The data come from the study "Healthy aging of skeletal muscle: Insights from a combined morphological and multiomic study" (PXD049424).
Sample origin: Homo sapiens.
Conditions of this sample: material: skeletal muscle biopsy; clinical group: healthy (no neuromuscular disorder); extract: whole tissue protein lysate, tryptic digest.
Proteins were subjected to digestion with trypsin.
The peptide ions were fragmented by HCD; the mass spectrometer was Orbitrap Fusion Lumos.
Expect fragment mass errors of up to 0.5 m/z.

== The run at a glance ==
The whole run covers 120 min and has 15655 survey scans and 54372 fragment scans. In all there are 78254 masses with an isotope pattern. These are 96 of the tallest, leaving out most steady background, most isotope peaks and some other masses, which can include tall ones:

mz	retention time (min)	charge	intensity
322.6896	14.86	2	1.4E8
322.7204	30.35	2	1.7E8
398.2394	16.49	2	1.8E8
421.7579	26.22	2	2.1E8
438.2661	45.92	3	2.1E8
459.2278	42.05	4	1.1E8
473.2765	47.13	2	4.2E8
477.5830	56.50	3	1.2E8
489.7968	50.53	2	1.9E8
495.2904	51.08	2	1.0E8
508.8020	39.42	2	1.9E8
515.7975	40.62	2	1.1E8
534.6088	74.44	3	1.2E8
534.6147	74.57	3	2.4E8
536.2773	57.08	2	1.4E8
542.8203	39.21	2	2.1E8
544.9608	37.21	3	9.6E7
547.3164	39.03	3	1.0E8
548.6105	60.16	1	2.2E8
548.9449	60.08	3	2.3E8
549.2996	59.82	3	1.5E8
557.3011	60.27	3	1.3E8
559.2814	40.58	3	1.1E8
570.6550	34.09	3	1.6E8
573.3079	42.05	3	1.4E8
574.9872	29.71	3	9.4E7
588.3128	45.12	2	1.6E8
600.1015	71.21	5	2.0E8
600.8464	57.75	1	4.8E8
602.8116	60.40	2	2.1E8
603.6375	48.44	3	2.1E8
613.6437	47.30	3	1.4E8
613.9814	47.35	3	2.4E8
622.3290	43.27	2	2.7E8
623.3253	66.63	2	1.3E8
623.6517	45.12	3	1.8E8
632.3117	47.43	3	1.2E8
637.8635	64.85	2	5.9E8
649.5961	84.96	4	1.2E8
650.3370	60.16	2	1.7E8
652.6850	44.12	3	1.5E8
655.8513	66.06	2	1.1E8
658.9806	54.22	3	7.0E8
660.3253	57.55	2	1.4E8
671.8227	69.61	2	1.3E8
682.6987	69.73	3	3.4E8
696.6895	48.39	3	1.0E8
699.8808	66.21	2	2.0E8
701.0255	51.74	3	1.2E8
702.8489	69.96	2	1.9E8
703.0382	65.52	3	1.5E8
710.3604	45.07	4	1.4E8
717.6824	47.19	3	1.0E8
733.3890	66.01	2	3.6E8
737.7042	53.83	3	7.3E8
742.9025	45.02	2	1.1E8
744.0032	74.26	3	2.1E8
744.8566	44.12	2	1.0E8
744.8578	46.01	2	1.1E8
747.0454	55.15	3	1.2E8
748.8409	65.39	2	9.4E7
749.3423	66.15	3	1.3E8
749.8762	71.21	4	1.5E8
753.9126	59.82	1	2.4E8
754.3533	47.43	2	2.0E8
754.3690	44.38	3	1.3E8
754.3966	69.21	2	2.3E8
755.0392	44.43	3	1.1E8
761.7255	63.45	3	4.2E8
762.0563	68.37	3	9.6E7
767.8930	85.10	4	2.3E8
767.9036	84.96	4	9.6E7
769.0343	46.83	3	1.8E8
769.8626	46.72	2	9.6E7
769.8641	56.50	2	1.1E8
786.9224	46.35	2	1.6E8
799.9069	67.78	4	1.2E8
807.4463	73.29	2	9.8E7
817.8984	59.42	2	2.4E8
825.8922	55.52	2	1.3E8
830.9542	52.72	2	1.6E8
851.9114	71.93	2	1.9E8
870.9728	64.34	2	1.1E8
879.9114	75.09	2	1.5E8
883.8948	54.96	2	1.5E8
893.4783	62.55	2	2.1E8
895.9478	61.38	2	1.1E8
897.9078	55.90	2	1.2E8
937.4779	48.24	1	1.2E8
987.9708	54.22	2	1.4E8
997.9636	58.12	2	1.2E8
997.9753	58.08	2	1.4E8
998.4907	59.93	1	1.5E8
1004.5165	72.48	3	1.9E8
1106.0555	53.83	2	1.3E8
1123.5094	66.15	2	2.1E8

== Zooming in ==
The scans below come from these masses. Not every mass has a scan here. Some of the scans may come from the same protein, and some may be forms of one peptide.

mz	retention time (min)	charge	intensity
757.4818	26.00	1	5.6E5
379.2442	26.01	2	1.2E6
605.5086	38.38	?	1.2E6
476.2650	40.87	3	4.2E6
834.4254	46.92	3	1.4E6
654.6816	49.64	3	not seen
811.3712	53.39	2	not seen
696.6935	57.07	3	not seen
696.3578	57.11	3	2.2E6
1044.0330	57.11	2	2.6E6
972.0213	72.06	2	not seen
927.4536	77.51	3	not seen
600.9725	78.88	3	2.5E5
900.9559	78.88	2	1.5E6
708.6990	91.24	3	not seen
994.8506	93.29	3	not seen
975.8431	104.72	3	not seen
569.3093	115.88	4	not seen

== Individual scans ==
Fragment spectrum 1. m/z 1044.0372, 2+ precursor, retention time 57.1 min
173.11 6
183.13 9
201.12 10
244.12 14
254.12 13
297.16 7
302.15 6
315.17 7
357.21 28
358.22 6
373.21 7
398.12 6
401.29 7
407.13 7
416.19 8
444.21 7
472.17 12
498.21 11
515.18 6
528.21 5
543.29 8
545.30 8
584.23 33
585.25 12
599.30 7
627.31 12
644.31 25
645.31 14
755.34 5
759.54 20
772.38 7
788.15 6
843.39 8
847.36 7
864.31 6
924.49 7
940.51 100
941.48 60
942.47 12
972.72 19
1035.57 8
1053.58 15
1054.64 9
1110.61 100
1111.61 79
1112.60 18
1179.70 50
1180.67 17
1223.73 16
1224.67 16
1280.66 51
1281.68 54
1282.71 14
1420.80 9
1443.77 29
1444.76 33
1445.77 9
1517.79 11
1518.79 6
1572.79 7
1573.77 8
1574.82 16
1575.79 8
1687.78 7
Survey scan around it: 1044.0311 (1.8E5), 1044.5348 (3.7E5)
Ranked matches: {"VTAENEYGIGLPAQTADPIK": "99%"}
From: Titin (TTN, Q8WZ42)
Fragment assignments:
940.51 → y(9)
1110.61 → y(11)
1111.61 → y(11) isotope
941.48 → y(9) isotope
1280.66 → y(13)
1443.77 → y(14)
357.21 → y(3)
644.31 → b(6) or y(6)
1223.73 → y(12)
1053.58 → y(10)
244.12 → a(3)
254.12 → b(3)-H2O
627.31 → b(6)-NH3 or y(6)-NH3
472.17 → y(4)
498.21 → b(5)-NH3
201.12 → b(2)
183.13 → b(2)-H2O
1054.64 → y(10) isotope
543.29 → y(5)
1573.77 → y(15) isotope
843.39 → y(8)
373.21 → a(4)
401.29 → b(4)
847.36 → b(8)-NH3
772.38 → y(7)
1572.79 → y(15)
173.11 → a(2)
515.18 → b(5)
864.31 → b(8)
358.22 → y(3) isotope
755.34 → y(7)-NH3

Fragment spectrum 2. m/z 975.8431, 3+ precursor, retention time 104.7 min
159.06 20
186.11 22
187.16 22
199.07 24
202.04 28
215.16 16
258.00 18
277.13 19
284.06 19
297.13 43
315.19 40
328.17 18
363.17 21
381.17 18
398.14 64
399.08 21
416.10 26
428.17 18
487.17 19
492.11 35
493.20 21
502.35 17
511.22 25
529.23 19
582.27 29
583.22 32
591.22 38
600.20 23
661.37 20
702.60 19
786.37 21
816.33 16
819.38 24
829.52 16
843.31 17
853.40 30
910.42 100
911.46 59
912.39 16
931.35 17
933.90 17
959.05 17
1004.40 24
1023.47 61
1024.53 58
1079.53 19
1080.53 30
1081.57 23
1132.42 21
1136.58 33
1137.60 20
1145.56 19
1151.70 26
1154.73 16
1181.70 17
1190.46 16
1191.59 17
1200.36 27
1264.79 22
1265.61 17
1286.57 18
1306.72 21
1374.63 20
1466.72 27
Ranked matches: {"NSITLAWGKPIYDGGSEILGYVVEICK": "99%"}
From: Titin (TTN, Q8WZ42)
Fragment assignments:
910.42 → y(8)
398.14 → b(4)-H2O
1023.47 → y(9)
911.46 → y(8) isotope
297.13 → b(3)-H2O
315.19 → b(3)
591.22 → y(5)
492.11 → y(4)
1136.58 → y(10)
583.22 → b(6)-NH3
853.40 → y(7)
582.27 → b(6)-H2O
202.04 → b(2)
1466.72 → y(14)
416.10 → b(4)
511.22 → b(5)-H2O
600.20 → b(6)
399.08 → b(4)-H2O isotope
363.17 → y(3)
786.37 → b(7)
1137.60 → y(10) isotope
159.06 → Imm-W
529.23 → b(5)
1181.70 → b(11)
843.31 → b(8)
1265.61 → y(11)
1154.73 → y(21)-H2O^2

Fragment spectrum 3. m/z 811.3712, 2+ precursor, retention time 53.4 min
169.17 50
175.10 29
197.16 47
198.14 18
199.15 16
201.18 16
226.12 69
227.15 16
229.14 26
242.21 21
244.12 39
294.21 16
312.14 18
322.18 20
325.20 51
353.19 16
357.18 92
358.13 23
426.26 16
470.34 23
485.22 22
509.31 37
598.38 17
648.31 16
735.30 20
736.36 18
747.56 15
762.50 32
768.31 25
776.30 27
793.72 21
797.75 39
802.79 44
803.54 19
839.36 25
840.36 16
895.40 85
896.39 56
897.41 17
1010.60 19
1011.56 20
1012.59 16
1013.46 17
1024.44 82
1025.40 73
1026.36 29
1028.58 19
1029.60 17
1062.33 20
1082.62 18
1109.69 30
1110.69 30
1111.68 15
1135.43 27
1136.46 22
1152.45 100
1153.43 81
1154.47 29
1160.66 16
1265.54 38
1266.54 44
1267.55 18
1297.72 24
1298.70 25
Ranked matches: {"IDQLQEGCSYYFR": "99%"}
From: Titin (TTN, Q8WZ42)
Fragment assignments:
1152.45 → y(9)
357.18 → b(3)
895.40 → y(7)
1024.44 → y(8)
1153.43 → y(9) isotope
896.39 → y(7) isotope
802.79 → p-H2O^2
1265.54 → y(10)
175.10 → y(1)
1135.43 → y(9)-NH3
229.14 → b(2)
358.13 → b(3) isotope
470.34 → b(4)
485.22 → y(3)
1136.46 → y(9)-NH3 isotope
322.18 → y(2)
735.30 → y(5)
598.38 → b(5)
201.18 → a(2)
648.31 → y(4)

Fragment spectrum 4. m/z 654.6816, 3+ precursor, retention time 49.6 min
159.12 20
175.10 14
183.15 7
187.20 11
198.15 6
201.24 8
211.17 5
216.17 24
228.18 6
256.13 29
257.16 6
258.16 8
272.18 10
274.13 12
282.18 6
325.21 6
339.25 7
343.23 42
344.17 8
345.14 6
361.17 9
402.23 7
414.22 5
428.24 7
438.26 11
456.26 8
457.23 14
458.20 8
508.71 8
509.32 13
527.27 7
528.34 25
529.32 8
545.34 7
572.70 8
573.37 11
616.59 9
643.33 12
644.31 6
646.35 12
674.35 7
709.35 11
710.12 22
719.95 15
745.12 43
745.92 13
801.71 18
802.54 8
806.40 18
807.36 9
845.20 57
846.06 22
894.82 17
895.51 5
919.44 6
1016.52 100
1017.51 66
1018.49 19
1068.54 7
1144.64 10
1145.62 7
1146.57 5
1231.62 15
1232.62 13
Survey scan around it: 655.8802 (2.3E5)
Ranked matches: {"SSVSLAWSKPIYDGGAPVK": "99%"}
From: Titin (TTN, Q8WZ42)
Fragment assignments:
1016.52 → y(10)
1017.51 → y(10) isotope
845.20 → y(16)^2
745.12 → y(14)^2
343.23 → y(3)
256.13 → b(3)-H2O
528.34 → y(6)
159.12 → Imm-W
801.71 → y(15)^2 or b(16)-H2O^2
806.40 → y(8)
894.82 → y(17)^2
1231.62 → y(12)
175.10 → b(2)
1232.62 → y(12) isotope
643.33 → y(7)
274.13 → b(3)
1144.64 → y(11)
616.59 → y(12)^2
807.36 → y(8) isotope
361.17 → b(4)
529.32 → y(6) isotope
508.71 → y(10)^2
456.26 → b(5)-H2O
572.70 → y(11)^2
527.27 → b(6)-H2O
545.34 → b(6)
1145.62 → y(11) isotope
919.44 → y(9)
325.21 → y(3)-H2O
228.18 → y(2)-H2O
644.31 → y(7) isotope
414.22 → y(4)

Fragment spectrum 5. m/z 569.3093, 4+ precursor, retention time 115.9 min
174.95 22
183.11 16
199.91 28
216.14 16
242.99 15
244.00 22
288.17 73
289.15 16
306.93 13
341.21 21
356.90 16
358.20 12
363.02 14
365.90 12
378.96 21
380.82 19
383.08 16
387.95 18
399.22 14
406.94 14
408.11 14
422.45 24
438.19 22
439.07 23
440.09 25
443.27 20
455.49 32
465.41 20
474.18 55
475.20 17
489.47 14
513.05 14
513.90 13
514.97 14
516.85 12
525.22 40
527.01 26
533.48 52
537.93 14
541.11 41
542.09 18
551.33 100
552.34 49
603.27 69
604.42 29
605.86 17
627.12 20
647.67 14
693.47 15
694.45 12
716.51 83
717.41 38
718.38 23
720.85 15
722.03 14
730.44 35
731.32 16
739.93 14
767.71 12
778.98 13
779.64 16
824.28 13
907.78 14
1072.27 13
Ranked matches: {"YKDVIVVHAGETFVLEADIR": "99%"}
From: Titin (TTN, Q8WZ42)
Fragment assignments:
716.51 → y(6)
288.17 → y(2)
603.27 → y(5)
474.18 → y(4)
717.41 → y(6) isotope
730.44 → b(13)^2
604.42 → y(5) isotope
174.95 → y(1)
475.20 → y(4) isotope
778.98 → y(14)^2

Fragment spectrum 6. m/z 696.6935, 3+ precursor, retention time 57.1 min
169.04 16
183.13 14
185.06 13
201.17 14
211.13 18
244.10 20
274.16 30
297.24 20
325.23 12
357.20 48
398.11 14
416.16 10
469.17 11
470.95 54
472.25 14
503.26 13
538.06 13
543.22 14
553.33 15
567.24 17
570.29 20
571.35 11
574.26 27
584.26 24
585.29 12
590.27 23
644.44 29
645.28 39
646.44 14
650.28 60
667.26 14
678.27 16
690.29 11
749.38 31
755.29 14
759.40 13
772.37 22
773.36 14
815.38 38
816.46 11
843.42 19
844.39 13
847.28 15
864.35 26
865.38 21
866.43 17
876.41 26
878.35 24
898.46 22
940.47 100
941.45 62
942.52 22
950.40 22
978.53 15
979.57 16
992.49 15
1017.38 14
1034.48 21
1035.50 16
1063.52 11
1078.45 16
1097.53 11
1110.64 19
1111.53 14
Ranked matches: {"VTAENEYGIGLPAQTADPIK as its M+1 isotope": "65%", "VTAEN(+0.98)EYGIGLPAQTADPIK": "20%"}
From: Titin (TTN, Q8WZ42)
Fragment assignments (top candidate):
940.47 → y(9)
941.45 → y(9) isotope
470.95 → y(9)^2
357.20 → y(3)
644.44 → y(6)
574.26 → b(11)^2
864.35 → b(8)
772.37 → y(7)
1034.48 → b(10)
244.10 → a(3)
843.42 → y(8)
1110.64 → y(11)
1035.50 → b(10) isotope
847.28 → b(8)-NH3
1111.53 → y(11) isotope
543.22 → y(5)
201.17 → b(2)
472.25 → y(4)
183.13 → b(2)-H2O

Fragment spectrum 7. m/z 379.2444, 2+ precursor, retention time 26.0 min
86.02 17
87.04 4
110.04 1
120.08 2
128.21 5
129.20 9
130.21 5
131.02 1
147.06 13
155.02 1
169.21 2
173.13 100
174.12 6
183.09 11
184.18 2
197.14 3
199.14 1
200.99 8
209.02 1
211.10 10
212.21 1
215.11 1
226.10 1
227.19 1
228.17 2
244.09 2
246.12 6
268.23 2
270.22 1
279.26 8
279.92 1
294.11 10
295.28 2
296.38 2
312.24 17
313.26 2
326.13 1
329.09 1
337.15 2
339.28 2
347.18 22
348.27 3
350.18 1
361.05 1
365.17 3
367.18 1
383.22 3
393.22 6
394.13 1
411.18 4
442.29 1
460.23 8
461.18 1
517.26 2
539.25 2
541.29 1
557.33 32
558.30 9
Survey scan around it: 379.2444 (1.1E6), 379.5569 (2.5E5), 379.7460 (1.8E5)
Ranked matches: {"SIPITVK": "85%"}
From: Titin (TTN, Q8WZ42) (or a close relative)
Fragment assignments:
173.13 → a(2)
557.33 → y(5)
347.18 → y(3)
86.02 → Imm-L/I
147.06 → y(1)
183.09 → b(2)-H2O
558.30 → y(5) isotope
279.26 → y(5)^2
200.99 → b(2)
460.23 → y(4)
393.22 → b(4)-H2O
246.12 → y(2)
411.18 → b(4)
383.22 → a(4)
539.25 → y(5)-H2O
394.13 → b(4)-H2O isotope
461.18 → y(4) isotope

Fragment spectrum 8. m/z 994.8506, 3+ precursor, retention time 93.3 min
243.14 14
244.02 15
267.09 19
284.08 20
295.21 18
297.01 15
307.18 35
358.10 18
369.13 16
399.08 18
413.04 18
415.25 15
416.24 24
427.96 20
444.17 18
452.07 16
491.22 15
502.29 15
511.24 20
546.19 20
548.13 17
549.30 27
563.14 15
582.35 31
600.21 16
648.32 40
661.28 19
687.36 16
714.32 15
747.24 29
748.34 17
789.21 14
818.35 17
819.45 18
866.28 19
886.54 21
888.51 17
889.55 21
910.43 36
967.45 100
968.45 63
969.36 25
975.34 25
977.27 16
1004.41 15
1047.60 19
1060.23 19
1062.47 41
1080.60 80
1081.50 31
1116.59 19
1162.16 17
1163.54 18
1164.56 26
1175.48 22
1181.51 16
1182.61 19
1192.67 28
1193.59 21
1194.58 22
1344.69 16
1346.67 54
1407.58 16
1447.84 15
Against scan 2, this peptide measures about 57.02 Da heavier. Shared peaks include that scan's b(4), b(6) and b(11). Shifted by that mass: that scan's y(4) to 549.30, y(5) to 648.32, y(7) to 910.43, y(8) to 967.45, y(9) to 1080.60.
Ranked matches: {"NSITLAWGKPIYDGGSEILGYVVEIC(+57.02)K": "90%"}
From: Titin (TTN, Q8WZ42)
Fragment assignments:
967.45 → y(8)
1080.60 → y(9)
968.45 → y(8) isotope
648.32 → y(5)
910.43 → y(7)
307.18 → y(2)
1081.50 → y(9) isotope
582.35 → b(6)-H2O
549.30 → y(4)
416.24 → b(4)
886.54 → b(17)-H2O^2
511.24 → b(5)-H2O
1163.54 → b(11)-H2O
600.21 → b(6)
1181.51 → b(11)
1344.69 → b(12)
714.32 → y(19)^3

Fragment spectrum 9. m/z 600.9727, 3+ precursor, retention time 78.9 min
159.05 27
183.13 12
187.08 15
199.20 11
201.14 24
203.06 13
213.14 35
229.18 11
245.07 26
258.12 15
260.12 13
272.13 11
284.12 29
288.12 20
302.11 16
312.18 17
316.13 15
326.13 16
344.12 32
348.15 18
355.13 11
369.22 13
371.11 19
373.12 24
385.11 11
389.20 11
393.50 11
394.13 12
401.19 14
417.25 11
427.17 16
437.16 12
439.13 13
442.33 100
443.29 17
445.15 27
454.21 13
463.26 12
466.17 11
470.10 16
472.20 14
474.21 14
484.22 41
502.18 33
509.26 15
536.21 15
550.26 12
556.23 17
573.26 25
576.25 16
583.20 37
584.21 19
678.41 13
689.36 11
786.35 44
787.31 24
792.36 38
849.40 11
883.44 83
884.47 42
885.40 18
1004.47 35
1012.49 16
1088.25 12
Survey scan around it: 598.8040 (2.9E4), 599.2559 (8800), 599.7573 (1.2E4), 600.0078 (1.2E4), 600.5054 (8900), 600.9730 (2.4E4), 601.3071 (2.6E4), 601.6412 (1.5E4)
Ranked matches: {"DSVSITWEPPLLDGGSK": "99%"}
From: Titin (TTN, Q8WZ42)
Fragment assignments:
442.33 → y(9)^2
883.44 → y(9)
786.35 → y(8)
884.47 → y(9) isotope
484.22 → b(5)-H2O
502.18 → b(5)
284.12 → b(3)-H2O
159.05 → Imm-W
445.15 → y(5)-H2O
787.31 → y(8) isotope
371.11 → b(4)-H2O
348.15 → y(4)
576.25 → y(6)
1012.49 → y(10)
302.11 → b(3)
203.06 → b(2)
394.13 → y(8)^2
463.26 → y(5)
389.20 → b(4)
689.36 → y(7)

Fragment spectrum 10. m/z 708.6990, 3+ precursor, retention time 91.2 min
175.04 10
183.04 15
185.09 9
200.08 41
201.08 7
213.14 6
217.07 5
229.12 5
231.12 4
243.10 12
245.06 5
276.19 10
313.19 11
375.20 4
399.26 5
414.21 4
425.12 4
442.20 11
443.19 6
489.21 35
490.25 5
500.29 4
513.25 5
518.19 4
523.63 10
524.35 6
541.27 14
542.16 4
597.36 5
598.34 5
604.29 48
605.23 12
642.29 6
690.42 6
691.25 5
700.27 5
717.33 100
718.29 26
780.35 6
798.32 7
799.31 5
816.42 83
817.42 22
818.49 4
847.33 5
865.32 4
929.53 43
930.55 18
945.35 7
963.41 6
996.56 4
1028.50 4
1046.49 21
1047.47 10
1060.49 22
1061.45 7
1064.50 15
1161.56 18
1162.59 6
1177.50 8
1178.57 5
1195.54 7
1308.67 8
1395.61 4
Ranked matches: {"AQIEVTSSFTMLVIDNVTR": "90%"}
From: Titin (TTN, Q8WZ42)
Fragment assignments:
717.33 → y(6)
816.42 → y(7) or b(8)
604.29 → y(5)
929.53 → y(8)
200.08 → b(2)
489.21 → y(4)
718.29 → y(6) isotope
1060.49 → y(9)
1046.49 → b(10)-H2O
930.55 → y(8) isotope
1161.56 → y(10)
1064.50 → b(10)
183.04 → b(2)-NH3
541.27 → b(5)
605.23 → y(5) isotope
442.20 → b(4)
313.19 → b(3)
1047.47 → b(10)-H2O isotope
523.63 → b(10)-H2O^2
175.04 → y(1)
276.19 → y(2)
1177.50 → b(11)-H2O
1061.45 → y(9) isotope
1195.54 → b(11)
1162.59 → y(10) isotope
642.29 → b(6)
963.41 → b(9)
513.25 → a(5)
700.27 → y(6)-NH3
490.25 → y(4) isotope
1178.57 → b(11)-H2O isotope
1395.61 → y(12)
542.16 → b(5) isotope
414.21 → a(4)
425.12 → b(4)-NH3
375.20 → y(3)

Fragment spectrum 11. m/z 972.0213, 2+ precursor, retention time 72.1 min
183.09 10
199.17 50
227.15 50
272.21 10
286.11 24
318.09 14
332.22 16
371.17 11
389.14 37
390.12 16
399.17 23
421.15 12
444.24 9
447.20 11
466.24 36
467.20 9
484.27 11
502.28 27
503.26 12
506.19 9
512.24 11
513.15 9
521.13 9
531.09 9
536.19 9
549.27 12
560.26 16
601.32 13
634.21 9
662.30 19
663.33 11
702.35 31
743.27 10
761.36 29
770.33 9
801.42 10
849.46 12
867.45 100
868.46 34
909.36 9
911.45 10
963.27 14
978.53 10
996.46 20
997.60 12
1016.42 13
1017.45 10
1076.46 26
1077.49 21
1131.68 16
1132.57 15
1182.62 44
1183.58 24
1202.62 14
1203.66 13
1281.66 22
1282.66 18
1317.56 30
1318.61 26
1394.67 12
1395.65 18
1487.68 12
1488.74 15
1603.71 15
Ranked matches: {"KDSAFLVWEPPIIDGGAK": "99%"}
From: Titin (TTN, Q8WZ42)
Fragment assignments:
867.45 → y(9)
227.15 → b(2)-NH3
1182.62 → y(11)
868.46 → y(9) isotope
761.36 → b(7)
1076.46 → b(9)
1183.58 → y(11) isotope
1281.66 → y(12)
1077.49 → b(9) isotope
996.46 → y(10)
662.30 → b(6)
1282.66 → y(12) isotope
560.26 → y(6)
332.22 → y(4)
963.27 → p-H2O^2
997.60 → y(10) isotope
549.27 → b(5)
849.46 → y(9)-H2O
1394.67 → y(13)
447.20 → y(5)
663.33 → b(6) isotope
978.53 → y(10)-H2O
743.27 → b(7)-H2O
770.33 → y(8)

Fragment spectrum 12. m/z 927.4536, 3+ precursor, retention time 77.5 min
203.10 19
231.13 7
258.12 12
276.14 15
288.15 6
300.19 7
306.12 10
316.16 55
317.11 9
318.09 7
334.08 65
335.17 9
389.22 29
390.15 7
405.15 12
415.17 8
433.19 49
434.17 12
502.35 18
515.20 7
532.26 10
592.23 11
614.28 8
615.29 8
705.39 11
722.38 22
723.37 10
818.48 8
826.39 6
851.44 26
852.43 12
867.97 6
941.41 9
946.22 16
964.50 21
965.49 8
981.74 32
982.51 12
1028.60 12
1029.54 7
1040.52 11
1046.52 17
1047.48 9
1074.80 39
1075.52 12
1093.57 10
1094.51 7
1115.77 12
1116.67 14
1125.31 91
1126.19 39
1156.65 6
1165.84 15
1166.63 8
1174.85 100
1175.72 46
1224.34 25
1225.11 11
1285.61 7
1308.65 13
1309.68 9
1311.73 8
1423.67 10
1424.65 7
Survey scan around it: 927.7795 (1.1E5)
Ranked matches: {"DSMVVTWARPVDDGGTEIEGYILEK": "99%"}
From: Titin (TTN, Q8WZ42)
Fragment assignments:
1174.85 → y(21)^2
1125.31 → y(20)^2
334.08 → b(3)
316.16 → b(3)-H2O
433.19 → b(4)
1074.80 → y(19)^2
981.74 → y(18)^2
389.22 → y(3)
851.44 → y(7)
1224.34 → y(22)^2
722.38 → y(6)
964.50 → y(8)
203.10 → b(2)
502.35 → y(4)
1046.52 → b(9)
946.22 → y(17)^2
276.14 → y(2)
1308.65 → y(12)
258.12 → y(2)-H2O
1075.52 → y(9)-H2O
852.43 → y(7) isotope
405.15 → a(4)
434.17 → b(4) isotope
705.39 → y(6)-NH3
1423.67 → y(13)
723.37 → y(6) isotope
532.26 → b(5)
306.12 → a(3)
1093.57 → y(9)
1047.48 → b(9) isotope
1309.68 → y(12) isotope
615.29 → b(6)-H2O
415.17 → b(4)-H2O
390.15 → y(3) isotope
1424.65 → y(13) isotope
1094.51 → y(9) isotope
867.97 → y(16)^2

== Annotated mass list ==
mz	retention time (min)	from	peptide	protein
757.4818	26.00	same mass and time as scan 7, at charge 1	SIPITVK	TTN (or a close relative)
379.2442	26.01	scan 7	SIPITVK	TTN (or a close relative)
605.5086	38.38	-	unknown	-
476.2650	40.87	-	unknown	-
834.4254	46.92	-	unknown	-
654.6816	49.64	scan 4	SSVSLAWSKPIYDGGAPVK	TTN
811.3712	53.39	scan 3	IDQLQEGCSYYFR	TTN
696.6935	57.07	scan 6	VTAENEYGIGLPAQTADPIK as its M+1 isotope (uncertain)	TTN
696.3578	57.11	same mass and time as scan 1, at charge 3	VTAENEYGIGLPAQTADPIK	TTN
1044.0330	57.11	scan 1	VTAENEYGIGLPAQTADPIK	TTN
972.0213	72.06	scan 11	KDSAFLVWEPPIIDGGAK	TTN
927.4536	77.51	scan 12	DSMVVTWARPVDDGGTEIEGYILEK	TTN
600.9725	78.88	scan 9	DSVSITWEPPLLDGGSK	TTN
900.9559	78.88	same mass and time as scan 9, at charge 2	DSVSITWEPPLLDGGSK	TTN
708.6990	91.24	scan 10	AQIEVTSSFTMLVIDNVTR	TTN
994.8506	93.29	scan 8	NSITLAWGKPIYDGGSEILGYVVEIC(+57.02)K	TTN
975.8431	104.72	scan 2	NSITLAWGKPIYDGGSEILGYVVEICK	TTN
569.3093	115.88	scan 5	YKDVIVVHAGETFVLEADIR	TTN

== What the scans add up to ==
- Scans 1, 2, 3, 4, 5, 6, 7, 8, 9, 10, 11 and 12: 10 peptides of Titin (TTN, Q8WZ42). These scans cover residues 23975-23991, 24021-24053, 24861-24887, 25056-25073, 25640-25659, 25718-25724, 25843-25867, 25944-25962 and 26079-26097 of its 34350 residues. 1 of the peptides could also come from a close relative.